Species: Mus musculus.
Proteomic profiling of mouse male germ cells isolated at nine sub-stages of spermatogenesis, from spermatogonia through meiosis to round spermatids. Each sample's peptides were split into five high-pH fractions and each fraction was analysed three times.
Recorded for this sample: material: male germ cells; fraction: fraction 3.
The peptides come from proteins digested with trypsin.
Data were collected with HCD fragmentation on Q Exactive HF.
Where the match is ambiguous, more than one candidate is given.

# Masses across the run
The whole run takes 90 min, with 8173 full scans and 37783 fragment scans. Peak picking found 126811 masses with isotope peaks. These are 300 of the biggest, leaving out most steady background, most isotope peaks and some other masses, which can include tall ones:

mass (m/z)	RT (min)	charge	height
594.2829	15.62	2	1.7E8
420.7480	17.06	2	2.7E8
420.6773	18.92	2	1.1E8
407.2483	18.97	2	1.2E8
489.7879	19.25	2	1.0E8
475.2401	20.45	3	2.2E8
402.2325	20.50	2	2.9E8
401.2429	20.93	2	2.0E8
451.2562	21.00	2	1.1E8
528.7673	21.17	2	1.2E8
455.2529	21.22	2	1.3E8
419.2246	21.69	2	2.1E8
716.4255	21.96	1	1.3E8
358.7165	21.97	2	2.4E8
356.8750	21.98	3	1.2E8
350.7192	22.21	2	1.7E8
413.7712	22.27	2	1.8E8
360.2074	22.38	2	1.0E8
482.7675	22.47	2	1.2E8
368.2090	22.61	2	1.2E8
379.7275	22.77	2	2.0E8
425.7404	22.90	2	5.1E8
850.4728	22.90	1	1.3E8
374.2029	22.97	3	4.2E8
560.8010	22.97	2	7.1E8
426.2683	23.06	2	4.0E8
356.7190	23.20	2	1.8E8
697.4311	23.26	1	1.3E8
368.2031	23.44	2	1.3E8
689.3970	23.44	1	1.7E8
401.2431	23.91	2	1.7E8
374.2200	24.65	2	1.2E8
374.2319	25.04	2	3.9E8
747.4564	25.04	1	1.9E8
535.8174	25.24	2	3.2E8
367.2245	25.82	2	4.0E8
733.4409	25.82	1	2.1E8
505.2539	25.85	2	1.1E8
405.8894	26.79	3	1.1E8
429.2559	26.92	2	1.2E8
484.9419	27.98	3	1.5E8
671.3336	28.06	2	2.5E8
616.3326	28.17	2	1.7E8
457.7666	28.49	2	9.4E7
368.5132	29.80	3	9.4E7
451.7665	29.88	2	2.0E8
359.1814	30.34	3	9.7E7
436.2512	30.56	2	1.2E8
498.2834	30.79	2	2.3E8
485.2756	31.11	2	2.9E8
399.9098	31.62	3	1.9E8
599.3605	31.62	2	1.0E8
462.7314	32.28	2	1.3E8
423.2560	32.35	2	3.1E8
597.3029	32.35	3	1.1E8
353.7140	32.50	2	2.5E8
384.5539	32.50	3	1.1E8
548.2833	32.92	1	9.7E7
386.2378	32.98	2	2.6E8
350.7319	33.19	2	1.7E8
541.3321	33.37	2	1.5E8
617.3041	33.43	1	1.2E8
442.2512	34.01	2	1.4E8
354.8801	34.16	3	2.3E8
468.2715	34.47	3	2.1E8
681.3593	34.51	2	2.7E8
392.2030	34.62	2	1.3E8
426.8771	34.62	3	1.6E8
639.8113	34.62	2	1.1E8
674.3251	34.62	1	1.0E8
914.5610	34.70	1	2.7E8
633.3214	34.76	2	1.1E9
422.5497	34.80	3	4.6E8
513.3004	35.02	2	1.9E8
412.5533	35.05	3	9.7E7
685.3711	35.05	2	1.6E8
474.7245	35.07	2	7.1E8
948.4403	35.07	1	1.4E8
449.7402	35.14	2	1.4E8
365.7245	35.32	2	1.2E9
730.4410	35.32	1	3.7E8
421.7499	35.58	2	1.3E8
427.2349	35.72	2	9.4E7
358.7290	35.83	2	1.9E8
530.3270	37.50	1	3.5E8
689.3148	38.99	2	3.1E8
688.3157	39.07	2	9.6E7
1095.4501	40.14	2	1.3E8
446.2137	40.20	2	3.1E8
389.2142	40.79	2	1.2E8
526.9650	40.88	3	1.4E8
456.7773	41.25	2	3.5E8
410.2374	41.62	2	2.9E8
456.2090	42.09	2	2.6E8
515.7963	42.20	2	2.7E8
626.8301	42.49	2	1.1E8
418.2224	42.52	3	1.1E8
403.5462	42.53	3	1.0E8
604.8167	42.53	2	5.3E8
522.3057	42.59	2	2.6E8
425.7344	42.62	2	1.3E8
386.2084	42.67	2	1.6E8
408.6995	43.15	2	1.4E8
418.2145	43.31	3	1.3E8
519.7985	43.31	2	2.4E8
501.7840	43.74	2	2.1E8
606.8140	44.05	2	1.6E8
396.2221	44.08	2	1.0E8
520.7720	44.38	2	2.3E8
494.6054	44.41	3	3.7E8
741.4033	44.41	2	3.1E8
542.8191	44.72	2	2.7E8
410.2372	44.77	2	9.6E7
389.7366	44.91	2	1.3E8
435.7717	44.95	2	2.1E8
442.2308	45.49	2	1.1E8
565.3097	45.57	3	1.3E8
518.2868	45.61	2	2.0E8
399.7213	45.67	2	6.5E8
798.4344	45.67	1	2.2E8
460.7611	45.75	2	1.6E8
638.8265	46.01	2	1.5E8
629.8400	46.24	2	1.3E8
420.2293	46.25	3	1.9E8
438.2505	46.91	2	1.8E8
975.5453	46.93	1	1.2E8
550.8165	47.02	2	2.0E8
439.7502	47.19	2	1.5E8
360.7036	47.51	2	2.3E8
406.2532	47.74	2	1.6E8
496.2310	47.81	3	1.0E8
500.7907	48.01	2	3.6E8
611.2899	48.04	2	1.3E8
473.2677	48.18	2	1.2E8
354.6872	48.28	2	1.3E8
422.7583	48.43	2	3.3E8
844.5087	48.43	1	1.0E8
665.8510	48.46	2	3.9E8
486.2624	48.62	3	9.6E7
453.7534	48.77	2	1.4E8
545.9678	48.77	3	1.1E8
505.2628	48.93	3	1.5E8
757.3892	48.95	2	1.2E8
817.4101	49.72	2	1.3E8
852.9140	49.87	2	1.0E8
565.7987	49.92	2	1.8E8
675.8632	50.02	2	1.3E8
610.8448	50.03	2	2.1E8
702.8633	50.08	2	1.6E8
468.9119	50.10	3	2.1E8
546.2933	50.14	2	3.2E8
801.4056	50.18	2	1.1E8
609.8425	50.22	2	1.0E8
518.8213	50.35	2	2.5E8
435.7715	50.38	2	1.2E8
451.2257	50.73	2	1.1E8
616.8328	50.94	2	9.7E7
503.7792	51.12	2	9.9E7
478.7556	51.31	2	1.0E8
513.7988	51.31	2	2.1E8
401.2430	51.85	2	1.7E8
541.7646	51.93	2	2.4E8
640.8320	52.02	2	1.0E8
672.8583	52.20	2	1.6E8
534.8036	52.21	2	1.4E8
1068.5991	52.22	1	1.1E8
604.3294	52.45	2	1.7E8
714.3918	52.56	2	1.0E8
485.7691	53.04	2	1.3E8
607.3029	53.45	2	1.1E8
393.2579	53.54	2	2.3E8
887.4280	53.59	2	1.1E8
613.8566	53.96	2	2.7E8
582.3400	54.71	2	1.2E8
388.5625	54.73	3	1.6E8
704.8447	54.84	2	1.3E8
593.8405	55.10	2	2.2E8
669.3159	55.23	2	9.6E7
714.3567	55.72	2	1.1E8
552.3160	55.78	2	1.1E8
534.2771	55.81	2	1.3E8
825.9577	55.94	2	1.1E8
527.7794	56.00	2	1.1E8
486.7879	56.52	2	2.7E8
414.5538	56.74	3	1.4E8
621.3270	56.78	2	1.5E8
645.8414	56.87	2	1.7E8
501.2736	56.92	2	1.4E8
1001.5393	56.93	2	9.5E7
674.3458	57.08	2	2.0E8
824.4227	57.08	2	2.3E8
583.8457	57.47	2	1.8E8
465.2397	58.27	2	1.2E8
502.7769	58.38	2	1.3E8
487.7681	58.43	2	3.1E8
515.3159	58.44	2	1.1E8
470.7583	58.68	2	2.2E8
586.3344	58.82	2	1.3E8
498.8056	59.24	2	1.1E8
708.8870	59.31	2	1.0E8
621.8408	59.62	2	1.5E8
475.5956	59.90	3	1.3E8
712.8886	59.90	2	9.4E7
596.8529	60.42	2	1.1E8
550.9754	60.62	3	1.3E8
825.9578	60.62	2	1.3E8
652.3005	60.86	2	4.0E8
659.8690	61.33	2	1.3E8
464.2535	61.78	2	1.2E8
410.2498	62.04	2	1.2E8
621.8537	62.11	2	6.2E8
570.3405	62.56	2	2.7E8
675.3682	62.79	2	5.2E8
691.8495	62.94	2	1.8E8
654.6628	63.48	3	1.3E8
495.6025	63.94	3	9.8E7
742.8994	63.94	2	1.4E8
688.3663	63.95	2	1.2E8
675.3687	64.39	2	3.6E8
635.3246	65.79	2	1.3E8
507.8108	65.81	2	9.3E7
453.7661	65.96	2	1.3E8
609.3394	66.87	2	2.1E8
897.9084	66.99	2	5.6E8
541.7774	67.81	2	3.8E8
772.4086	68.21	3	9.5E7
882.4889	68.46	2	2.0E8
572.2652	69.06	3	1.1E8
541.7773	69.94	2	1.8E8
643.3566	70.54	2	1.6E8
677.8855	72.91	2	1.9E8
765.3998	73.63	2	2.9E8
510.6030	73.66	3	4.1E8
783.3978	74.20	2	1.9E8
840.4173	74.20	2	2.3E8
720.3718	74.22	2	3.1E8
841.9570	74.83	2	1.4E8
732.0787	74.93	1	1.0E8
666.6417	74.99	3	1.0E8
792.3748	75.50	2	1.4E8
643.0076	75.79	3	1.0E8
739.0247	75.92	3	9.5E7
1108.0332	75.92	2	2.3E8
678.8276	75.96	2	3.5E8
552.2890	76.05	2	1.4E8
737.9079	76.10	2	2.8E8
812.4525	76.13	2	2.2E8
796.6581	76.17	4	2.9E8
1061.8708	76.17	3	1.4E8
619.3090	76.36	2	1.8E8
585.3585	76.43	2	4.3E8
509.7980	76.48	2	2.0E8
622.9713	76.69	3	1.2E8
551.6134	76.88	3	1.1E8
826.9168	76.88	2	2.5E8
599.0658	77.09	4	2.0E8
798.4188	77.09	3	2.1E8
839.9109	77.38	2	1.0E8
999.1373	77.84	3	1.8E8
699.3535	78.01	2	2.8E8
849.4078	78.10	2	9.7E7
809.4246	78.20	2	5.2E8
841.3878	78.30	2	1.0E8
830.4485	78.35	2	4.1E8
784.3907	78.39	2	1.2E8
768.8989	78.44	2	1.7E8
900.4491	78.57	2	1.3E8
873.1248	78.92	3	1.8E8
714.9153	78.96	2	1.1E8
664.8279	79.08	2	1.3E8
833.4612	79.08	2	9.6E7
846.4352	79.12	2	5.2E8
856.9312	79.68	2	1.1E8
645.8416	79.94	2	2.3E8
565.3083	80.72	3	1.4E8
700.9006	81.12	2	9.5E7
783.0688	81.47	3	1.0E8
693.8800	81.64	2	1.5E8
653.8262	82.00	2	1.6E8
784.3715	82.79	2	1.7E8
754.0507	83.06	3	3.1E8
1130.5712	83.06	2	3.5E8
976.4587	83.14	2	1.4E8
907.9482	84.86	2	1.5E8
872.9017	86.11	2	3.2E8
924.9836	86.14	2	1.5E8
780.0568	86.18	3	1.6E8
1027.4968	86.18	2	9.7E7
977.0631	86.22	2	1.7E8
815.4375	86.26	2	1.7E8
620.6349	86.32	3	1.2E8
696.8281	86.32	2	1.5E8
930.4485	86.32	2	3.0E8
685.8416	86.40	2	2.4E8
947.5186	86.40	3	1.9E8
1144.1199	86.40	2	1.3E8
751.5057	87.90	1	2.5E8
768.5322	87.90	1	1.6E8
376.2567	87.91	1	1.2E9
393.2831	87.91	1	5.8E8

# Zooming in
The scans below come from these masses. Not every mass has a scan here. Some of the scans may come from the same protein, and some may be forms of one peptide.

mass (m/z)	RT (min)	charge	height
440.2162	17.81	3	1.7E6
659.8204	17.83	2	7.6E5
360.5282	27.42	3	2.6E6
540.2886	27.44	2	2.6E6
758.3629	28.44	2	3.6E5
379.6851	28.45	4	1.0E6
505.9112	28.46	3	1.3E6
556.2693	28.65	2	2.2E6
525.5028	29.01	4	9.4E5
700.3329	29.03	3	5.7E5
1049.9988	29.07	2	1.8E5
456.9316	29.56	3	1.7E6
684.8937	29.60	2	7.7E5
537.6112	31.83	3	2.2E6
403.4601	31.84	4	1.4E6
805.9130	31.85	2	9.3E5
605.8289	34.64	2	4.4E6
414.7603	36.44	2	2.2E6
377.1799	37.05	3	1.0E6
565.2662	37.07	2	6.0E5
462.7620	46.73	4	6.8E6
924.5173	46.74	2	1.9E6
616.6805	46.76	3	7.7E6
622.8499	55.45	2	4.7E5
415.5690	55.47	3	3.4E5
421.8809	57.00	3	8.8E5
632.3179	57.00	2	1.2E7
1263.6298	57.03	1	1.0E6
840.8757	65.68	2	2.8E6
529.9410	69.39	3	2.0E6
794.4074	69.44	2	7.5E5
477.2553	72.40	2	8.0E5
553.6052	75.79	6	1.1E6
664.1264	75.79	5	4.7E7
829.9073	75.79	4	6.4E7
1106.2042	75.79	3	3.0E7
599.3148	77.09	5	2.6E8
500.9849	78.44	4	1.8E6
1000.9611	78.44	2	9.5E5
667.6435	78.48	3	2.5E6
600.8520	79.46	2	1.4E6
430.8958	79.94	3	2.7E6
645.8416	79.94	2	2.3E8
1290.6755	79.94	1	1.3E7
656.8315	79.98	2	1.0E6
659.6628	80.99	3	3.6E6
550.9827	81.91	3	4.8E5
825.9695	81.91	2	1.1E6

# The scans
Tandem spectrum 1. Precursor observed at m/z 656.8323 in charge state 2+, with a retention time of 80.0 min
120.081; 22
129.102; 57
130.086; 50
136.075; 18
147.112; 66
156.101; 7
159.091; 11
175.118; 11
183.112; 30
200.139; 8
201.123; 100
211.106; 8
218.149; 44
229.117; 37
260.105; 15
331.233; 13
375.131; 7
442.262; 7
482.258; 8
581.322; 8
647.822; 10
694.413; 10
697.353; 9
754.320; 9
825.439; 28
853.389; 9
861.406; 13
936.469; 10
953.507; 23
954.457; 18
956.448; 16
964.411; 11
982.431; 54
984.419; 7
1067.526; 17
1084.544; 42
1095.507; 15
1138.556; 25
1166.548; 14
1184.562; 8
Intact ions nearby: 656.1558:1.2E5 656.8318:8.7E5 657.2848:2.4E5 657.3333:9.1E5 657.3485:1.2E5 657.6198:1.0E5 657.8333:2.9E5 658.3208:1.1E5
Marked peaks:
  201.123 a2
  147.112 y1
  129.102 y1-H2O
  982.431 b8
  130.086 y1-NH3
  218.149 y2
  1084.544 y9
  229.117 b2
  825.439 y7
  1138.556 a10
  953.507 y8
  1067.526 y9-NH3
  260.105 internal MQ
  1095.507 b9
  1166.548 b10
  331.233 y3
  964.411 b8-H2O
  694.413 y6
  936.469 y8-NH3
  647.822 prec-H2O++
  211.106 b2-H2O
  482.258 y4
  200.139 y2-H2O
  581.322 y5
Rank 1: EVMQMLVELAK and a sodium ion in place of a proton (+21.982 Da), position not fixed by the fragments - 90%

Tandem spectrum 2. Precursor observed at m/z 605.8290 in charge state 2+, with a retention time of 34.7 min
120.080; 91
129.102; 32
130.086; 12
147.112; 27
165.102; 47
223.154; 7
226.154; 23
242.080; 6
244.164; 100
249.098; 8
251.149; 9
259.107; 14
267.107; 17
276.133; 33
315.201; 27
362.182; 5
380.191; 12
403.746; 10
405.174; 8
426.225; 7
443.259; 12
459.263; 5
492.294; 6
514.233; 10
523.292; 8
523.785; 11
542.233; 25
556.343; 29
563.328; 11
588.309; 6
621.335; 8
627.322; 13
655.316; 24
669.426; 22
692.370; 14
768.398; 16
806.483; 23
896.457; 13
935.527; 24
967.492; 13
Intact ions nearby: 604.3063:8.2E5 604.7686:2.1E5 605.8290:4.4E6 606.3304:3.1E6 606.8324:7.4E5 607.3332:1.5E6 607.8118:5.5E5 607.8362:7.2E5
Marked peaks:
  244.164 y2
  120.080 imm F
  276.133 b2
  129.102 y1-H2O
  556.343 y5
  147.112 y1
  315.201 y3
  542.233 b4
  655.316 b5
  935.527 y8
  226.154 y2-H2O
  806.483 y7
  669.426 y6
  267.107 internal EH
  768.398 b6
  259.107 b2-NH3
  627.322 a5
  967.492 b8
  896.457 b7
  443.259 y4
  380.191 internal EHI
  130.086 y1-NH3
  523.785 y9-NH3++
  403.746 y7++
  251.149 internal HI
  523.292 y9-H2O++
  249.098 internal EH-H2O
  405.174 b3
  223.154 internal HI-CO
  459.263 y8-H2O++
  362.182 internal EHI-H2O
Rank 1: FQEHIIQAPK - 99%

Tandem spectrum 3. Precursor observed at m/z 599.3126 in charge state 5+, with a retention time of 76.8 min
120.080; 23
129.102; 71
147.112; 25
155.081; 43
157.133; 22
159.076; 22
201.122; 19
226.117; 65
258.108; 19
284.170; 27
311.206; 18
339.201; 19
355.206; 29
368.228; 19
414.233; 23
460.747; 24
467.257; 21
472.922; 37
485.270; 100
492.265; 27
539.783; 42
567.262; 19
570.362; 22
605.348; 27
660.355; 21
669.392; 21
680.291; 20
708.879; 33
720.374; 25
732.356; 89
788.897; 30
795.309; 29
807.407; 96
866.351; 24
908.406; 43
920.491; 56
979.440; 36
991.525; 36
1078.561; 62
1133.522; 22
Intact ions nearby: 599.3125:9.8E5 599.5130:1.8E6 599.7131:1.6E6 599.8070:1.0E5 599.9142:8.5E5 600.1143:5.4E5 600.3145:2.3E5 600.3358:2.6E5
Marked peaks:
  485.270 b5
  807.407 y7
  732.356 b15++
  129.102 y1-H2O
  226.117 internal PGA
  1078.561 y10
  920.491 y8
  155.081 internal PG
  539.783 y10++
  472.922 y14+++
  991.525 y9
  708.879 y14++
  788.897 b16++
  355.206 y3
  605.348 y5
  492.265 y4
  284.170 y2
  720.374 y6
  147.112 y1
  460.747 y8++
  414.233 b4
  159.076 internal SA
  660.355 y13++
  669.392 b7
  467.257 b5-H2O
  201.122 internal LS
  258.108 internal ADA
  339.201 internal LPGA
Rank 1: KVADALAN(+0.98)AAGHLDDLPGALSALSDLHAHK - 85%; alternatively something else - 15%

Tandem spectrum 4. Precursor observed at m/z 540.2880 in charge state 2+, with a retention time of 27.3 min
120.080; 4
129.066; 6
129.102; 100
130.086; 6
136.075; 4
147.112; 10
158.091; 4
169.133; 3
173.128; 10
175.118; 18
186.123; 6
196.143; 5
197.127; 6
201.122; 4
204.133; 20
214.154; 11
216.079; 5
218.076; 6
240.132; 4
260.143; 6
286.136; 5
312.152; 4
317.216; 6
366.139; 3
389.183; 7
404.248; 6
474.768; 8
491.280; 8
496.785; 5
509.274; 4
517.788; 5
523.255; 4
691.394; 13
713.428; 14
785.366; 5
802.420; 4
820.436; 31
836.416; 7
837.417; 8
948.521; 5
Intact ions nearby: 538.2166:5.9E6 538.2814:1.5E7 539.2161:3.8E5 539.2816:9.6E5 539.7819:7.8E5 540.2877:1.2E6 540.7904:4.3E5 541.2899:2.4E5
Marked peaks:
  129.102 y1-H2O
  820.436 y8
  204.133 y2
  691.394 y7
  147.112 y1
  474.768 y9++
  491.280 y5
  389.183 b3
  130.086 y1-NH3
  260.143 b2
  404.248 y4
  317.216 y3
  186.123 y2-H2O
  802.420 y8-H2O
Rank 1: MKESLSSIGK - 99%

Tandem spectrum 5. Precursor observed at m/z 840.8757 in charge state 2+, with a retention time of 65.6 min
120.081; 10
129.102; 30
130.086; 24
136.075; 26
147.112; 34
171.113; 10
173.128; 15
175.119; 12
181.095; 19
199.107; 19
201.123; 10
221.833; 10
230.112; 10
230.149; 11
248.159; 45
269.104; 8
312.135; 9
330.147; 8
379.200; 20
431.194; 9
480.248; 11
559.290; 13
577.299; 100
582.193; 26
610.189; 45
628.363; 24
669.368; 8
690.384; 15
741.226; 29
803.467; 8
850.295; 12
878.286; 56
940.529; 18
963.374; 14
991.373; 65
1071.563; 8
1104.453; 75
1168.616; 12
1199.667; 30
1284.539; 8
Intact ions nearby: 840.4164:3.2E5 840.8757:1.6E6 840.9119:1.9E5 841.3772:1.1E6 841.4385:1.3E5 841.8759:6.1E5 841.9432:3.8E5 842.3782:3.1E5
Marked peaks:
  577.299 y5
  1104.453 b9
  991.373 b8
  878.286 b7
  610.189 b5
  248.159 y2
  147.112 y1
  129.102 y1-H2O
  741.226 b6
  582.193 a5
  130.086 y1-NH3
  379.200 y3
  181.095 internal PT-H2O
  199.107 internal PT
  940.529 y8
  690.384 y6
  963.374 a8
  559.290 y5-H2O
  850.295 a7
  230.149 y2-H2O
  480.248 y4
  171.113 internal PT-CO
  312.135 internal PTM-H2O
  431.194 internal PTMT
  1284.539 b11-H2O
  803.467 y7
  1071.563 y9
  330.147 internal PTM
  269.104 internal HM
Rank 1: C(+39.99)VDDHMHLIPTMTK - 70%; alternatively something else - 30%

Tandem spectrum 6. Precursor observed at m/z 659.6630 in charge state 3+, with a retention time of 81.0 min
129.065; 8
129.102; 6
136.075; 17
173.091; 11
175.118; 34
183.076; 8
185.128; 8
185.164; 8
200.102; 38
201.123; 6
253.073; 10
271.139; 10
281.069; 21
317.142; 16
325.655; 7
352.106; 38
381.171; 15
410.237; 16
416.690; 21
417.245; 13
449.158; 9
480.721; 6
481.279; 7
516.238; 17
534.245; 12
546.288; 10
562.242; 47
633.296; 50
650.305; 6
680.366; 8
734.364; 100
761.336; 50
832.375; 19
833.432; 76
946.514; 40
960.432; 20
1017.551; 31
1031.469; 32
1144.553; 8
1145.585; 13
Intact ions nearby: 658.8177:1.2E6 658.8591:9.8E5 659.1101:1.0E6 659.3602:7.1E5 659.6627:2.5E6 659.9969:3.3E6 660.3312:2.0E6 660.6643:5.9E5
Marked peaks:
  734.364 y6
  833.432 y7
  761.336 b7
  562.242 b5
  946.514 y8
  200.102 internal AQ
  352.106 b3
  175.118 y1
  1031.469 b10
  1017.551 y9
  416.690 b8++
  281.069 b2
  960.432 b9
  832.375 b8
  516.238 b10++
  410.237 internal PLAQ
  317.142 b6++
  381.171 b7++
  417.245 y3
  534.245 a5
  253.073 a2
  546.288 y4
  271.139 internal AQA
  449.158 b4
  1144.553 b11
  185.128 internal LA
  480.721 b9++
  201.123 internal VT
Rank 1: C(+39.99)HAPLAQAQALVTSELER - 75%; alternatively something else - 25%

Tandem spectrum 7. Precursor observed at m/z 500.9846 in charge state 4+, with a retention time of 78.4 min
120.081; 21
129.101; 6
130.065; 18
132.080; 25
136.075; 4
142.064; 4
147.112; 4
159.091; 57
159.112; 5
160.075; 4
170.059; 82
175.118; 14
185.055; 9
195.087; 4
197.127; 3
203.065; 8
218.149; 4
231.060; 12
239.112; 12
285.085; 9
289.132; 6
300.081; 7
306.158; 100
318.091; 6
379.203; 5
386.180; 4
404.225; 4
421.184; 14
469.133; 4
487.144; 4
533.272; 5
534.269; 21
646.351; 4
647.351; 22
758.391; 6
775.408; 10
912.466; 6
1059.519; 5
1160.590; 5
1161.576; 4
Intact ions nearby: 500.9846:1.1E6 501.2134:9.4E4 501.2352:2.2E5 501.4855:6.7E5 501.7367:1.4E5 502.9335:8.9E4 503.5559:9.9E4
Marked peaks:
  306.158 y2
  159.091 imm W
  647.351 y5
  534.269 y4
  120.081 imm F
  421.184 y3
  175.118 y1
  239.112 internal TH
  231.060 internal DD
  775.408 y6
  185.055 internal DS-H2O
  203.065 internal DS
  300.081 internal DDS-H2O
  912.466 y7
  289.132 y2-NH3
  318.091 internal DDS
  379.203 y6-H2O++
  1160.590 y9
  386.180 internal HTF
Rank 1: WDDSVTHTFHQLLDMR - 99%

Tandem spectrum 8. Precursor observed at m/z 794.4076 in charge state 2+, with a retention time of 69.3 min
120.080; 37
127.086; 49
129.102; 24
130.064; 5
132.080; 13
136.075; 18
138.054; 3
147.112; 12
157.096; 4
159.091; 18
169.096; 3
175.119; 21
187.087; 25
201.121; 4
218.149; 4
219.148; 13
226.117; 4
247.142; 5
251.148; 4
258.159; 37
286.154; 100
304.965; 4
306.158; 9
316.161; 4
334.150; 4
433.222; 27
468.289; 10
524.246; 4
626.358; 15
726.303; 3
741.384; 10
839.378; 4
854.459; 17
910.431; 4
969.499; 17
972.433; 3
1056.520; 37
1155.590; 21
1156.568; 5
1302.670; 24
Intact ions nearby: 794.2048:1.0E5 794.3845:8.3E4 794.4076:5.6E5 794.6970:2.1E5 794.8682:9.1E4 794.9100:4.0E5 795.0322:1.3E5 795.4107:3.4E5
Marked peaks:
  286.154 b2
  1056.520 y10
  120.080 imm F
  258.159 a2
  433.222 b3
  1302.670 y12
  129.102 y1-H2O
  1155.590 y11
  159.091 imm W
  969.499 y9
  854.459 y8
  626.358 y6
  219.148 internal FV-CO
  147.112 y1
  741.384 y7
  468.289 y4
  247.142 internal FV
  201.121 y2-NH3
  218.149 y2
  251.148 internal HI
Rank 1: VWFVSN(+0.98)IDGTHIAK - 99%

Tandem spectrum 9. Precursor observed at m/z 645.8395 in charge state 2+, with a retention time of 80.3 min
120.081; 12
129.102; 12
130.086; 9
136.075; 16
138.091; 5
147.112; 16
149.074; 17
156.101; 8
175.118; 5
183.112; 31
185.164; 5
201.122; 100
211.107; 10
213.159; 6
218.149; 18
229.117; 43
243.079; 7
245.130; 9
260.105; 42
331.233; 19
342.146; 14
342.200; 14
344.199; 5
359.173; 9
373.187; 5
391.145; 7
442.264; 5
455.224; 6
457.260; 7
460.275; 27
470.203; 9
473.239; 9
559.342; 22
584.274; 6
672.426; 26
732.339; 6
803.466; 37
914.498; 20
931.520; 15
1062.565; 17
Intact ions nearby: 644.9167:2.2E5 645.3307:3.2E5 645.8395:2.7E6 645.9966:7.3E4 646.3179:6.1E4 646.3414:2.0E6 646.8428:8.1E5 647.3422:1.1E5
Relative to scan 1, this peptide measures about 21.99 Da lighter. Recurring here: that scan's b2, y1, y2 and y3. Moved by the same mass: that scan's y4 to 460.275, y5 to 559.342, y6 to 672.426, y7 to 803.466, y8 to 931.520.
Marked peaks:
  201.122 a2
  229.117 b2
  260.105 internal MQ
  803.466 y7
  460.275 y4
  672.426 y6
  559.342 y5
  914.498 y8-NH3
  331.233 y3
  218.149 y2
  1062.565 y9
  147.112 y1
  931.520 y8
  342.146 b3-H2O
  342.200 internal LVE
  129.102 y1-H2O
  211.107 b2-H2O
  470.203 b4-H2O
  130.086 y1-NH3
  473.239 internal MLVE
  245.130 internal ML
  359.173 internal VMQ
  391.145 internal MQM
  457.260 y8-H2O++
  732.339 b6
  213.159 internal LV
  442.264 y4-H2O
  344.199 internal MLV
  185.164 internal LV-CO
  373.187 internal QML
Rank 1: EVMQMLVELAK - 99%

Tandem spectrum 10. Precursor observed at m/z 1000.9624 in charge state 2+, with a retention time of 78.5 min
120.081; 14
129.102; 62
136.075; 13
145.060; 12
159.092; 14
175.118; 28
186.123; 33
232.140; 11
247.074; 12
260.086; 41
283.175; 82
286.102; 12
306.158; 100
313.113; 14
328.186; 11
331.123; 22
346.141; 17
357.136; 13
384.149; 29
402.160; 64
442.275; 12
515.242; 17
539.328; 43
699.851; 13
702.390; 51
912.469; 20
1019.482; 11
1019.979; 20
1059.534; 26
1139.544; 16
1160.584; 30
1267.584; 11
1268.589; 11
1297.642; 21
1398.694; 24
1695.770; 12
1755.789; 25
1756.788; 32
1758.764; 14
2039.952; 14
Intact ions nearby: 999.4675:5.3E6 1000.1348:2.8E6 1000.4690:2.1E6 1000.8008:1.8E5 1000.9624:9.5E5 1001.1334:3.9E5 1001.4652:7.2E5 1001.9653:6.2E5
The same neutral mass as scan 7, at another charge and at about the same time. The peaks in common include that scan's y1, y2, y7 and y9.
Marked peaks:
  306.158 y2
  1160.584 y9
  175.118 y1
  1059.534 y8
  1398.694 y11
  1297.642 y10
  912.469 y7
  159.092 imm W
  120.081 imm F
  699.851 y11++
  1695.770 b14
Rank 1: WDDSVTHTFHQLLDMR - 90%

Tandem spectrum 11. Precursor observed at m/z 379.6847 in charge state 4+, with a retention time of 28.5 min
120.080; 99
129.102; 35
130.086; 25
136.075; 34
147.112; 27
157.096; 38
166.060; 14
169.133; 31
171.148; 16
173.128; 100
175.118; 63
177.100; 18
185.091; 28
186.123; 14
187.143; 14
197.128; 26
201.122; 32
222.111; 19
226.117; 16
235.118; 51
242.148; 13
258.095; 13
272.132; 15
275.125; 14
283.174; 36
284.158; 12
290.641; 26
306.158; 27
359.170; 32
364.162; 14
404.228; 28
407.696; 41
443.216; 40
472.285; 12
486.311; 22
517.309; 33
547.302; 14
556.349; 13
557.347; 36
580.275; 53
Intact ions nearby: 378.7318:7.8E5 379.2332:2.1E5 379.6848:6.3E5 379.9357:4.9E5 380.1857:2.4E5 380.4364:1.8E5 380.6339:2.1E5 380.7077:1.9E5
Marked peaks:
  120.080 imm F
  175.118 y1
  580.275 y4
  235.118 internal PH
  407.696 y6++
  443.216 y3
  157.096 a2
  359.170 y5++
  169.133 internal PV-CO
  185.091 b2
  306.158 y2
  290.641 y4++
  197.128 internal PV
  222.111 y3++
  272.132 y6+++
  275.125 internal HH
  284.158 b3
Rank 1: SPVVGFDPHHHMR - 99%

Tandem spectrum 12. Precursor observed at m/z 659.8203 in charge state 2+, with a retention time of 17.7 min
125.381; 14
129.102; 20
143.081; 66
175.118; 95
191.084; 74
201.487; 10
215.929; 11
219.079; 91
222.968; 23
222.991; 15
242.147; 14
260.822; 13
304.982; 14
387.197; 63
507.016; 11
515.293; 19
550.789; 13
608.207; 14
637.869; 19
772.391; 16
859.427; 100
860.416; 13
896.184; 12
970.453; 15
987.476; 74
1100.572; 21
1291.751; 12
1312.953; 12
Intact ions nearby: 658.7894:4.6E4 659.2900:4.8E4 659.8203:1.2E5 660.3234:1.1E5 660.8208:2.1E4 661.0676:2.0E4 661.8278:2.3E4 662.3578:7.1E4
Marked peaks:
  859.427 y7
  175.118 y1
  219.079 b2
  191.084 a2
  987.476 y8
  387.197 y3
  1100.572 y9
  515.293 y4
  772.391 y6
  970.453 y8-NH3
  242.147 internal IQ
  550.789 y9++
Rank 1: SMIQSQEKPDR - 99%

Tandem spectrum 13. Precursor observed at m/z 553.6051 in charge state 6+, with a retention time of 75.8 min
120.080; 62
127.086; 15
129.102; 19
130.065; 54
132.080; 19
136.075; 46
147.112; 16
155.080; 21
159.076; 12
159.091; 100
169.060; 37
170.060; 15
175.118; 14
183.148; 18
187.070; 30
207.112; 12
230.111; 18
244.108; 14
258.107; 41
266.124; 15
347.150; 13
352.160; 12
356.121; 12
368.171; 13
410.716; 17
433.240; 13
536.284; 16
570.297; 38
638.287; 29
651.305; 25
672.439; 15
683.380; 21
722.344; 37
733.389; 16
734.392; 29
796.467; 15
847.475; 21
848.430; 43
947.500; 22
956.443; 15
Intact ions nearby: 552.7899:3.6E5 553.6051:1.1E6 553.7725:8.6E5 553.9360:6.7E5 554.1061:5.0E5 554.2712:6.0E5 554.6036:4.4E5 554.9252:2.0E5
Marked peaks:
  159.091 imm W
  120.080 imm F
  136.075 imm Y
  848.430 b8
  570.297 y5
  169.060 internal GE-H2O
  187.070 internal GE
  638.287 b6
  947.500 b9
  683.380 y6
  155.080 internal GP
  129.102 y1-H2O
  230.111 internal QT
  147.112 y1
  127.086 internal GP-CO
  796.467 y7
  266.124 internal HQ
  244.108 internal WG
  433.240 y4
  368.171 b7++
  352.160 b3
  159.076 internal TG
Rank 1: VDHQTGPIVWGEPGTN(+0.98)GQHAFYQLIHQGTK - 90%

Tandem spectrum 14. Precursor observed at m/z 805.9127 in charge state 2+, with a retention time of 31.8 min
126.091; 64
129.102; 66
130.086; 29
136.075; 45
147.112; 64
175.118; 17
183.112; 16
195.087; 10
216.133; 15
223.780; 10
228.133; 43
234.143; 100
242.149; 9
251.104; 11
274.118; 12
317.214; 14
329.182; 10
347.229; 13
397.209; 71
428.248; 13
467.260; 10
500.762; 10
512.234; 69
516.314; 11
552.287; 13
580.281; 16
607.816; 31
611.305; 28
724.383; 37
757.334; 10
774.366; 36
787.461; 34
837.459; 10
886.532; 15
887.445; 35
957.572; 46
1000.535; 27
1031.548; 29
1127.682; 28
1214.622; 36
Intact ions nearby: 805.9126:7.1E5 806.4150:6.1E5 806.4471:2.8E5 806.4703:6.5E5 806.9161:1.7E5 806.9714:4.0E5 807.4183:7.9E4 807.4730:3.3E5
Marked peaks:
  234.143 y2
  397.209 y3
  512.234 y4
  129.102 y1-H2O
  147.112 y1
  136.075 imm Y
  228.133 b2
  724.383 y6
  1214.622 b11
  774.366 b7
  887.445 b8
  607.816 b11++
  1031.548 y9
  130.086 y1-NH3
  611.305 y5
  1000.535 b9
  580.281 b5
  216.133 y2-H2O
  552.287 a5
  251.104 internal YS
  757.334 b7-NH3
  195.087 internal HG
  500.762 b9++
  837.459 y7
  329.182 b3
Rank 1: LNTNHGHILVDYSK - 99%

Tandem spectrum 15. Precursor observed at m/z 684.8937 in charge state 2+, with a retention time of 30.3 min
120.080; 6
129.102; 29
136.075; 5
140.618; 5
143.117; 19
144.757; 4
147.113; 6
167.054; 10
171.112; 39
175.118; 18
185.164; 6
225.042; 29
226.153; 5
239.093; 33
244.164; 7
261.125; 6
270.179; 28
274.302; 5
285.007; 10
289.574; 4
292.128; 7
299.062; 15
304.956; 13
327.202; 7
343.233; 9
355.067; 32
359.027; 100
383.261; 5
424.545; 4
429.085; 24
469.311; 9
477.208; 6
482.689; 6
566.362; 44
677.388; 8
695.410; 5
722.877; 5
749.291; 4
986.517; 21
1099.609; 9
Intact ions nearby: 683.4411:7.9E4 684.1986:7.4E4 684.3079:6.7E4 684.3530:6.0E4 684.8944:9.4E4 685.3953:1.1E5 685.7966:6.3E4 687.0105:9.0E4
Marked peaks:
  566.362 y5
  171.112 b2
  129.102 y1-H2O
  270.179 b3
  986.517 y8
  143.117 a2
  469.311 y4
  1099.609 y9
  677.388 y6-H2O
  147.113 y1
  136.075 imm Y
  695.410 y6
  383.261 b4
Rank 1: AVVIYQEPPPKK - 98%

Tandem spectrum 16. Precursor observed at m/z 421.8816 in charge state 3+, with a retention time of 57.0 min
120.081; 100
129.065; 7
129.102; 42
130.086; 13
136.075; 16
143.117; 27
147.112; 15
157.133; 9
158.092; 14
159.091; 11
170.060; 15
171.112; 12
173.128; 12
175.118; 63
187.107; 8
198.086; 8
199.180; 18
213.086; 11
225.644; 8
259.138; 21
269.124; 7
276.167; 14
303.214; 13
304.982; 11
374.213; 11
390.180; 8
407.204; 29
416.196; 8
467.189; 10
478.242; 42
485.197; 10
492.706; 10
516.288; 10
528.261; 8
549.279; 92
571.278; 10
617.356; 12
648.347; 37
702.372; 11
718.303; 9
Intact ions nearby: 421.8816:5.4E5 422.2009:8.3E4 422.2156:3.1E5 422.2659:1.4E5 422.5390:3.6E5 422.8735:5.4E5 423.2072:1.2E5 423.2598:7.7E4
Marked peaks:
  549.279 y5
  175.118 y1
  478.242 y4
  648.347 y6
  407.204 y3
  143.117 internal VA-CO
  259.138 y2-NH3
  276.167 y2
  158.092 a3
  171.112 internal VA
  485.197 b6-H2O
  390.180 y3-NH3
  129.065 b2
  269.124 b4-H2O
Rank 1: AGGTESIVAAMTR - 99%

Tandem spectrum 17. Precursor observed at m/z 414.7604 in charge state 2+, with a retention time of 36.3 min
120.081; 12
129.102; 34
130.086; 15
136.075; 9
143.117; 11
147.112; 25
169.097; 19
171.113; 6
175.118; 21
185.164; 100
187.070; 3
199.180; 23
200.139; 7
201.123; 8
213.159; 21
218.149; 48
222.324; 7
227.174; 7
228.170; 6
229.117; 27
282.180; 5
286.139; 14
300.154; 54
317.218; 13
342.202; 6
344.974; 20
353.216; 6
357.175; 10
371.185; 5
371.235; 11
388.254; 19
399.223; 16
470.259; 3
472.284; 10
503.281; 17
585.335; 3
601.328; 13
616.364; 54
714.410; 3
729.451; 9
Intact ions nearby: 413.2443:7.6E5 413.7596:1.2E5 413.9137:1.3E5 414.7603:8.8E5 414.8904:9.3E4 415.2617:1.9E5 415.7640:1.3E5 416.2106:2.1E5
Marked peaks:
  185.164 a2
  616.364 y6
  300.154 internal LDA
  218.149 y2
  129.102 y1-H2O
  229.117 internal LD
  147.112 y1
  199.180 internal IL-CO
  213.159 b2
  388.254 y4
  503.281 y5
  399.223 internal LDAV
  130.086 y1-NH3
  286.139 internal DAV
  317.218 y3
  143.117 internal AV-CO
  357.175 internal DAVA
  729.451 y7
  201.123 y2-NH3
  200.139 y2-H2O
  227.174 internal IL
  171.113 internal AV
  342.202 internal ILD
  187.070 internal DA
Rank 1: VILDAVAK - 99%

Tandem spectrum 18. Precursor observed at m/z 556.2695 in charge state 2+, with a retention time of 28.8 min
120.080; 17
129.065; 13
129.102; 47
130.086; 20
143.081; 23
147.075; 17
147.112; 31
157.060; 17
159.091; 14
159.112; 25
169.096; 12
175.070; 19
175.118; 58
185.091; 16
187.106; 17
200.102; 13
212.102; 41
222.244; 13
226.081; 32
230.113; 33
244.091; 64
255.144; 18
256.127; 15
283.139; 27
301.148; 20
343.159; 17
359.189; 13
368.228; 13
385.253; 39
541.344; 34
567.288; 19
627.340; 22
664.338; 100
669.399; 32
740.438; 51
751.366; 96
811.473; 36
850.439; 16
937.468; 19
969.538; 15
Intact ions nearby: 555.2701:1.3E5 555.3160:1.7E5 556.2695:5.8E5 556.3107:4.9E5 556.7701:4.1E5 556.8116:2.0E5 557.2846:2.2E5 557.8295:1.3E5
Marked peaks:
  664.338 y6
  751.366 y7
  244.091 b3-H2O
  175.118 y1
  159.112 internal SV-CO
  175.070 b2
  937.468 y9
  567.288 y5
  147.075 a2
  187.106 internal SV
  343.159 b4-H2O
  120.080 imm F
  157.060 b2-H2O
  850.439 y8
  185.091 internal SP
  256.127 internal PSA
  169.096 internal SV-H2O
Rank 1: SSSVSPSASFR - 99%
Probable co-eluting peptide: AASAAAQGVPLR [z=2] - b2 143.081, b3 230.113, b4 301.148, y3 385.253, y5 541.344, y6 669.399, y7 740.438, y8 811.473, y10 969.538

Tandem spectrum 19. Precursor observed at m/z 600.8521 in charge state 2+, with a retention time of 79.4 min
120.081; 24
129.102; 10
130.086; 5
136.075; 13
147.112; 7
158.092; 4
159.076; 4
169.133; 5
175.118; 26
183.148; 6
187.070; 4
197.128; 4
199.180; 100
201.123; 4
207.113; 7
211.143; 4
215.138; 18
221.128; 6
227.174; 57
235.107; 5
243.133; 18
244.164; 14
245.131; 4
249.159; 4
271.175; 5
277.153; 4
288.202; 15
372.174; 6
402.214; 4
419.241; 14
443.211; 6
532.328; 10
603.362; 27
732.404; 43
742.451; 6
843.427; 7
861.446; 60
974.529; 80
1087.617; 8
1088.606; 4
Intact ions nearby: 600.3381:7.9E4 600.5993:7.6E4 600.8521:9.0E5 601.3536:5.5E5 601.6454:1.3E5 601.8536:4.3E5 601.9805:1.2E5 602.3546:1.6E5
Marked peaks:
  199.180 a2
  974.529 y8
  861.446 y7
  227.174 b2
  732.404 y6
  603.362 y5
  175.118 y1
  215.138 internal LE-CO
  243.133 internal LE
  288.202 y2
  419.241 y3
  532.328 y4
  1087.617 y9
  443.211 internal LEEA
  372.174 internal LEE
  271.175 y2-NH3
  402.214 y3-NH3
  158.092 y1-NH3
  245.131 internal IM
Rank 1: LLLEEAIMLR - 99%

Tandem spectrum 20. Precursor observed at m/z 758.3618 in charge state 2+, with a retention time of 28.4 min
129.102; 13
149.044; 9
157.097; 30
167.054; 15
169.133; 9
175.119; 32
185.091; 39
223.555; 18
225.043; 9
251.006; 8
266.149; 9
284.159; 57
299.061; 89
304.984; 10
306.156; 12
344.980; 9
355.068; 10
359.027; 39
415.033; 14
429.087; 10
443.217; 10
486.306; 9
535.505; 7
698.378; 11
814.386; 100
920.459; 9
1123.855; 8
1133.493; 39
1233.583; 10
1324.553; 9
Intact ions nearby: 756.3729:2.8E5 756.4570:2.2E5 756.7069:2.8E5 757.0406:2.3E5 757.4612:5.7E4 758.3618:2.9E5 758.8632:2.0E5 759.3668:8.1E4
The same neutral mass as scan 11, in a different charge state and at about the same time. Shared peaks include that scan's b2, b3, y1, y2 and y3.
Marked peaks:
  814.386 y6
  284.159 b3
  1133.493 y9
  185.091 b2
  175.119 y1
  157.097 a2
  306.156 y2
  443.217 y3
  266.149 b3-H2O
Rank 1: SPVVGFDPHHHMR - 99%

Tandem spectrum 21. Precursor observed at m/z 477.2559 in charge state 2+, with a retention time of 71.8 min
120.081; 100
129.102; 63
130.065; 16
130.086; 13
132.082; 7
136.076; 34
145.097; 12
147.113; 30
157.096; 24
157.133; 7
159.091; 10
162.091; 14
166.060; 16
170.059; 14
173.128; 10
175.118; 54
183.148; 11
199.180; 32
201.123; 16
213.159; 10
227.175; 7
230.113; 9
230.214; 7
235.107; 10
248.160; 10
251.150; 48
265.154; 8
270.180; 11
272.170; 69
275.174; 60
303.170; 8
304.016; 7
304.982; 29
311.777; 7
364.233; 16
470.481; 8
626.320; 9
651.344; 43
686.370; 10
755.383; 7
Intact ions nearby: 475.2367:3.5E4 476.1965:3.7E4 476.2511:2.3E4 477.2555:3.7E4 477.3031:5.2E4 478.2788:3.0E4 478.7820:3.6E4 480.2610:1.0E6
Marked peaks: -
Rank 1: no confident match

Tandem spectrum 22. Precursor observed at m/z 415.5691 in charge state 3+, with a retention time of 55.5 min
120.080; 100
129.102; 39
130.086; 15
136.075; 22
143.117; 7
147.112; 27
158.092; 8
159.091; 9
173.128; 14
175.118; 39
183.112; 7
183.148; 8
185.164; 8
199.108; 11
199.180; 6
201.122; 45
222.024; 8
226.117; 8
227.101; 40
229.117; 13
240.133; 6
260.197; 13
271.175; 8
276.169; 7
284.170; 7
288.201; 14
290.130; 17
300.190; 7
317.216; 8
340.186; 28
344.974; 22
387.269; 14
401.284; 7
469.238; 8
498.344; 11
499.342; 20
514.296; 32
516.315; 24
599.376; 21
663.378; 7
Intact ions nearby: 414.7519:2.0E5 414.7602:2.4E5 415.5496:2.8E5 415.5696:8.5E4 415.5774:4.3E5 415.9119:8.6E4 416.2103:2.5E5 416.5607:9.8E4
Marked peaks:
  120.080 imm F
  175.118 y1
  340.186 internal PEI
  516.315 y4
  387.269 y3
  288.201 y2
  469.238 b4
  226.117 b2-NH3
  271.175 y2-NH3
  158.092 y1-NH3
  663.378 y5
Rank 1: NKPEIFEVIR - 99%

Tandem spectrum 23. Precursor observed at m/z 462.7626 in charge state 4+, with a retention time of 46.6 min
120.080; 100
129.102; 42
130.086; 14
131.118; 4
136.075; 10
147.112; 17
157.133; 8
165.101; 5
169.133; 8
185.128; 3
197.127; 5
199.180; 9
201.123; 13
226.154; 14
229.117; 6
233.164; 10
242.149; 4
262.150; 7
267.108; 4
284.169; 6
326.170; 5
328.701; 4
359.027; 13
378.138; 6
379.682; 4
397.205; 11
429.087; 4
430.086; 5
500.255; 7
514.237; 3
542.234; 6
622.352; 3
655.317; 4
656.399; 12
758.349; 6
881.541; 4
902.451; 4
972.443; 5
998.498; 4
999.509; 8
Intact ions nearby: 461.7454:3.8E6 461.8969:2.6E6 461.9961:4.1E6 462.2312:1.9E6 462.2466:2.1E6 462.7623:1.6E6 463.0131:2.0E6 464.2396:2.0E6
Compared with scan 2, this peptide measures about 637.38 Da heavier. The peaks in common include scan 2's b4, b5 and y1. Shifted by that mass: that scan's y2 to 881.541 (y8 here).
Marked peaks:
  120.080 imm F
  129.102 y1-H2O
  147.112 y1
  130.086 y1-NH3
  656.399 y6
  397.205 internal PVEA
  542.234 b4
  326.170 internal PVE
  655.317 b5
  881.541 y8
  328.701 y6++
  622.352 internal PKPVEA
  514.237 a4
Rank 1: FQEHIIQAPKPVEAIK - 90%

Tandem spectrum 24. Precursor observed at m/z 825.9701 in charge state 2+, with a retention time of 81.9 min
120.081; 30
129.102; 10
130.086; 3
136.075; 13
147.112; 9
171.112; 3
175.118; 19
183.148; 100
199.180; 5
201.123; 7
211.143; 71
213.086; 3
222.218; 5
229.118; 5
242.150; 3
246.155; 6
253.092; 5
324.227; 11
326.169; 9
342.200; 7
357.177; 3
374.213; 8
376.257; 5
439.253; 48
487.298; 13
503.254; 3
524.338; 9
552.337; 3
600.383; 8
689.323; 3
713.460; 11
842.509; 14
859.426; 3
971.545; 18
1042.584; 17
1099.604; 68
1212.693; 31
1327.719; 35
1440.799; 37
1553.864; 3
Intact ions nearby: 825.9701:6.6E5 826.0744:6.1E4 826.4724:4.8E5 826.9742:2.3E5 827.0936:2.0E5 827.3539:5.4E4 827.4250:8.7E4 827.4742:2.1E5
Marked peaks:
  183.148 a2
  211.143 b2
  1099.604 y10
  439.253 b4
  1440.799 y13
  1327.719 y12
  1212.693 y11
  175.118 y1
  971.545 y8
  1042.584 y9
  842.509 y7
  487.298 y4
  324.227 b3
  713.460 y6
  374.213 y3
  600.383 y5
  201.123 internal LD-CO
  342.200 internal ILD
  246.155 y2
  229.118 internal LD
  357.177 internal DLGA
  552.337 b5
  171.112 internal LG
  242.150 internal LQ
Rank 1: PILDLGAEELILQAR - 99%

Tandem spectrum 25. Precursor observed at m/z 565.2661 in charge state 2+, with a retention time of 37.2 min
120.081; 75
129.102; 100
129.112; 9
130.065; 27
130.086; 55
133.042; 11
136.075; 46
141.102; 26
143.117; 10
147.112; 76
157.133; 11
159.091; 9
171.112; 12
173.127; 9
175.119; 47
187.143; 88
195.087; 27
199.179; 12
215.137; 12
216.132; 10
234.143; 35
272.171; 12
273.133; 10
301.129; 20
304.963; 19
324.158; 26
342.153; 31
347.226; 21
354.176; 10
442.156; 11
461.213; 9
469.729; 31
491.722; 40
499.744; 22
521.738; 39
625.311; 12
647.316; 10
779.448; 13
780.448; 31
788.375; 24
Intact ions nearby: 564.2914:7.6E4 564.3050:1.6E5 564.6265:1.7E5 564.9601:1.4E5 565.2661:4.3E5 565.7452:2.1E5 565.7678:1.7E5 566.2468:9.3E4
Marked peaks:
  129.102 y1-H2O
  147.112 y1
  120.081 imm F
  130.086 y1-NH3
  136.075 imm Y
  234.143 y2
  342.153 b3
  788.375 y6
  347.226 y3
  625.311 y5
  442.156 internal YYD
  216.132 y2-H2O
Rank 1: FGHYYDLSK - 99%

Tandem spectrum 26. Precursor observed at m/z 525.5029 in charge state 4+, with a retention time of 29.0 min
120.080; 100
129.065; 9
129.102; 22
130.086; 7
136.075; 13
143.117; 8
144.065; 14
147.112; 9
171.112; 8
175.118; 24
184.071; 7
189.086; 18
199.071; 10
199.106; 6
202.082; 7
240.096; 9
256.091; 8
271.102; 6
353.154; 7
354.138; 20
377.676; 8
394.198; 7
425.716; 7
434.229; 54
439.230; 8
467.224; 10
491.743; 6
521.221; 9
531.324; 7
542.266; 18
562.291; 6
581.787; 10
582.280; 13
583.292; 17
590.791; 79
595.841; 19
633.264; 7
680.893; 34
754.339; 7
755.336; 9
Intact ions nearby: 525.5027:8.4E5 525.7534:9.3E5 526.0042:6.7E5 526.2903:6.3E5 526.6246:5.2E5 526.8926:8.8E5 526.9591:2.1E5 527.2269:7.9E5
Marked peaks:
  120.080 imm F
  590.791 y10++
  434.229 y7++
  175.118 y1
  354.138 b3-NH3
  542.266 y9++
  583.292 y5
  582.280 y10-NH3++
  581.787 y10-H2O++
  467.224 b4-NH3
  755.336 b7-NH3
  240.096 b2-NH3
  171.112 internal PT-CO
  394.198 y10+++
  425.716 y7-NH3++
  184.071 internal SN-H2O
  202.082 internal SN
  353.154 b3-H2O
  754.339 b7-H2O
  199.106 internal PT
  491.743 y8++
Rank 1: QQNLSNSFPTDQRPHSSR - 90%

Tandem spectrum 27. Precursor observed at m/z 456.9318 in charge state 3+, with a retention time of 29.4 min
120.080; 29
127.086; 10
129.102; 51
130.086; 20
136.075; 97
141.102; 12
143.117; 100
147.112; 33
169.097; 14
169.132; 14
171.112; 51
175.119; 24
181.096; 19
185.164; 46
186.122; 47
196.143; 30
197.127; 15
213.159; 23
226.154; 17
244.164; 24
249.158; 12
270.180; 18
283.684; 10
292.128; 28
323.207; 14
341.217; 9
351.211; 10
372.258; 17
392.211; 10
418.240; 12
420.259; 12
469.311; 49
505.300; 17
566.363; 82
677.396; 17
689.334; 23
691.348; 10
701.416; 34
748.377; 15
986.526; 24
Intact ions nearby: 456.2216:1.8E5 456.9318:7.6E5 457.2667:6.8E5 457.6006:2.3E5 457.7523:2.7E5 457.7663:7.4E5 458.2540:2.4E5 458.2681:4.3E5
Same neutral mass as scan 15, in a different charge state. Shared peaks include scan 15's b2, b3, y1, y4, y5 and y8.
Marked peaks:
  143.117 a2
  136.075 imm Y
  566.363 y5
  171.112 b2
  129.102 y1-H2O
  469.311 y4
  185.164 internal VI-CO
  147.112 y1
  292.128 internal YQ
  986.526 y8
  213.159 internal VI
  130.086 y1-NH3
  270.180 b3
  372.258 y3
  677.396 y6-H2O
  226.154 internal PK
  323.207 internal PPK
  420.259 internal PPPK
  283.684 y5++
Rank 1: AVVIYQEPPPKK - 98%

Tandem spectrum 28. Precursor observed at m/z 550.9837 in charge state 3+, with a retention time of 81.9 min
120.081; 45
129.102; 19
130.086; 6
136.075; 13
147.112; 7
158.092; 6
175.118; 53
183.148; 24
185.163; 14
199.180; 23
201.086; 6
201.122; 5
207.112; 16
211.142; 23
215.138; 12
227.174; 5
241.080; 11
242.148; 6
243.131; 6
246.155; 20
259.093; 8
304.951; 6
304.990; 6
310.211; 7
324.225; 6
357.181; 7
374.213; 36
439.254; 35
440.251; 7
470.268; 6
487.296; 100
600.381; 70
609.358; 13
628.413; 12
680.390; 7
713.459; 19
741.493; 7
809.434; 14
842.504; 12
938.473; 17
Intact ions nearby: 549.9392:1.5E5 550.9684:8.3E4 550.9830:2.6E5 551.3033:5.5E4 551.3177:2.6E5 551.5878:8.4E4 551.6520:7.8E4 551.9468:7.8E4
Same neutral mass as scan 24, in a different charge state and at about the same time. Recurring here: that scan's b4, y1, y2, y3, y4, y5, y6 and y7.
Marked peaks:
  487.296 y4
  600.381 y5
  175.118 y1
  374.213 y3
  439.254 b4
  183.148 a2
  211.142 b2
  199.180 internal IL-CO
  246.155 y2
  713.459 y6
  938.473 b9
  809.434 b8
  609.358 b6
  215.138 internal EL-CO
  842.504 y7
  241.080 internal EE-H2O
  259.093 internal EE
  357.181 y3-NH3
  680.390 b7
  158.092 y1-NH3
  324.225 b3
  470.268 y4-NH3
  201.086 internal AE
  242.148 internal LQ
  243.131 internal EL
  227.174 internal IL
Rank 1: PILDLGAEELILQAR - 99%

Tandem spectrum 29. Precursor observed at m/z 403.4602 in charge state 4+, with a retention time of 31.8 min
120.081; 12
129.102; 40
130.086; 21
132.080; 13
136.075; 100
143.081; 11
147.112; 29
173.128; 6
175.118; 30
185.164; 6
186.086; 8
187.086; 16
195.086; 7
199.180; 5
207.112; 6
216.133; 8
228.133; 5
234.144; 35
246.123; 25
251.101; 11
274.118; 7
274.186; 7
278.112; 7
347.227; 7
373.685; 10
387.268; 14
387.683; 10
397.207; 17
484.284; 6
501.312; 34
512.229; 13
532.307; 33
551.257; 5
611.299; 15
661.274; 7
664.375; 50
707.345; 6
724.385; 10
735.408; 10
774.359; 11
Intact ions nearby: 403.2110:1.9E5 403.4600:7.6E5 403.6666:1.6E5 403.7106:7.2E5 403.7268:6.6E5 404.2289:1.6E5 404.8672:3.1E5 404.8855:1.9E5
The same neutral mass as scan 14, at another charge and at about the same time. Recurring here: that scan's b2, b7, y1, y2, y3, y4, y5 and y6.
Marked peaks:
  136.075 imm Y
  129.102 y1-H2O
  234.144 y2
  147.112 y1
  130.086 y1-NH3
  397.207 y3
  611.299 y5
  512.229 y4
  251.101 internal YS
  774.359 b7
  387.683 b7++
  724.385 y6
  216.133 y2-H2O
  195.086 internal HG
  228.133 b2
Rank 1: LNTNHGHILVDYSK - 99%

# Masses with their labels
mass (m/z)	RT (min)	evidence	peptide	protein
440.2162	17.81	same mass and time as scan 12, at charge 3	SMIQSQEKPDR	Dars1
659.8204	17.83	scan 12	SMIQSQEKPDR	Dars1
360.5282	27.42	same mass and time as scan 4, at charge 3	MKESLSSIGK	Fam136a
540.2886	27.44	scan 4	MKESLSSIGK	Fam136a
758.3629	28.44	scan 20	SPVVGFDPHHHMR	Tle4
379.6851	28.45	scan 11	SPVVGFDPHHHMR	Tle4
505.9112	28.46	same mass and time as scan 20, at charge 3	SPVVGFDPHHHMR	Tle4
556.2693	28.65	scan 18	SSSVSPSASFR	Tle4
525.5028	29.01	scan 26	QQNLSNSFPTDQRPHSSR	Smarcal1
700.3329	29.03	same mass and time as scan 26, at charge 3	QQNLSNSFPTDQRPHSSR	Smarcal1
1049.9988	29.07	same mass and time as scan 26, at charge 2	QQNLSNSFPTDQRPHSSR	Smarcal1
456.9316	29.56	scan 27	AVVIYQEPPPKK	Acsbg1
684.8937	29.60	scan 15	AVVIYQEPPPKK	Acsbg1
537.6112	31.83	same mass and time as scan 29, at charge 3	LNTNHGHILVDYSK	Gpi
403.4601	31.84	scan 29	LNTNHGHILVDYSK	Gpi
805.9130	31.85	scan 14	LNTNHGHILVDYSK	Gpi
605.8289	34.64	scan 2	FQEHIIQAPK	Chordc1
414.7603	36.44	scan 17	VILDAVAK	Smarcal1
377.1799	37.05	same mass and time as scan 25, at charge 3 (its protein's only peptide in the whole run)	FGHYYDLSK	Elp4 (rests on one peptide)
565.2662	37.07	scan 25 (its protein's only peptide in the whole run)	FGHYYDLSK	Elp4 (rests on one peptide)
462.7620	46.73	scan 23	FQEHIIQAPKPVEAIK	Chordc1
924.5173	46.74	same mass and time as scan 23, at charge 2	FQEHIIQAPKPVEAIK	Chordc1
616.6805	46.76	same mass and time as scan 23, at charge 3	FQEHIIQAPKPVEAIK	Chordc1
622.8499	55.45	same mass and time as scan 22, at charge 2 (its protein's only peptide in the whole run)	NKPEIFEVIR	Unc13b (rests on one peptide)
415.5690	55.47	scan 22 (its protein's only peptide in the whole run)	NKPEIFEVIR	Unc13b (rests on one peptide)
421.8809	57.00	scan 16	AGGTESIVAAMTR	Armc6
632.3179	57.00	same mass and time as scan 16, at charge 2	AGGTESIVAAMTR	Armc6
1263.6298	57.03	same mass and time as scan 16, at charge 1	AGGTESIVAAMTR	Armc6
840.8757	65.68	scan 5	C(+39.99)VDDHMHLIPTMTK (uncertain)	Fam136a, if the peptide is right
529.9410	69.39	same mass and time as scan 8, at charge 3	VWFVSN(+0.98)IDGTHIAK	Gpi
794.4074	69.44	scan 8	VWFVSN(+0.98)IDGTHIAK	Gpi
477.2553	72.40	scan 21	unknown	-
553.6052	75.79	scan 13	VDHQTGPIVWGEPGTN(+0.98)GQHAFYQLIHQGTK	Gpi
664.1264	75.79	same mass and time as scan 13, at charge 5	VDHQTGPIVWGEPGTN(+0.98)GQHAFYQLIHQGTK	Gpi
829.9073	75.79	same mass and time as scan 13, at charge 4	VDHQTGPIVWGEPGTN(+0.98)GQHAFYQLIHQGTK	Gpi
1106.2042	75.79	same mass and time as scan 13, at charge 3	VDHQTGPIVWGEPGTN(+0.98)GQHAFYQLIHQGTK	Gpi
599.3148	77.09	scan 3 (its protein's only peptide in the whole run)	KVADALAN(+0.98)AAGHLDDLPGALSALSDLHAHK	Hba-a1 (rests on one peptide)
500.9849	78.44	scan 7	WDDSVTHTFHQLLDMR	Mrpl38
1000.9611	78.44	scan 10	WDDSVTHTFHQLLDMR	Mrpl38
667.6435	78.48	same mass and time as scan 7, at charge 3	WDDSVTHTFHQLLDMR	Mrpl38
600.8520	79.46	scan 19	LLLEEAIMLR	Smarcal1
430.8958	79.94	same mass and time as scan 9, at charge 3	EVMQMLVELAK	Gpi
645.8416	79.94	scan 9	EVMQMLVELAK	Gpi
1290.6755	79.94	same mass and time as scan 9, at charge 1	EVMQMLVELAK	Gpi
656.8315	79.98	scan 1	EVMQMLVELAK with a sodium ion in place of a proton (+21.982 Da) (unlocalised)	Gpi
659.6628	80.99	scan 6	C(+39.99)HAPLAQAQALVTSELER (uncertain)	Fam136a, if the peptide is right
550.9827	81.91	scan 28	PILDLGAEELILQAR	Armc6
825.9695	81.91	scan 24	PILDLGAEELILQAR	Armc6

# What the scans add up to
- Scans 1, 8, 9, 13, 14 and 29: 4 peptides of Glucose-6-phosphate isomerase (Gpi, P06745). These scans cover residues 44-57, 63-73, 181-194 and 371-400 of its 558 residues.
- Scans 2 and 23: 2 peptides of Cysteine and histidine-rich domain-containing protein 1 (Chordc1, Q9D1P4). These scans cover residues 92-107 of its 331 residues.
- Scans 11, 18 and 20: 2 peptides of Transducin-like enhancer protein 4 (Tle4, Q62441). These scans cover residues 204-214 and 419-431 of its 773 residues.
- Scans 16, 24 and 28: 2 peptides of Armadillo repeat-containing protein 6 (Armc6, Q8BNU0). These scans cover residues 334-346 and 418-432 of its 468 residues.
- Scans 17, 19 and 26: 3 peptides of SWI/SNF-related matrix-associated actin-dependent regulator of chromatin subfamily A-like protein 1 (Smarcal1, Q8BJL0). These scans cover residues 71-88, 594-603 and 694-701 of its 910 residues.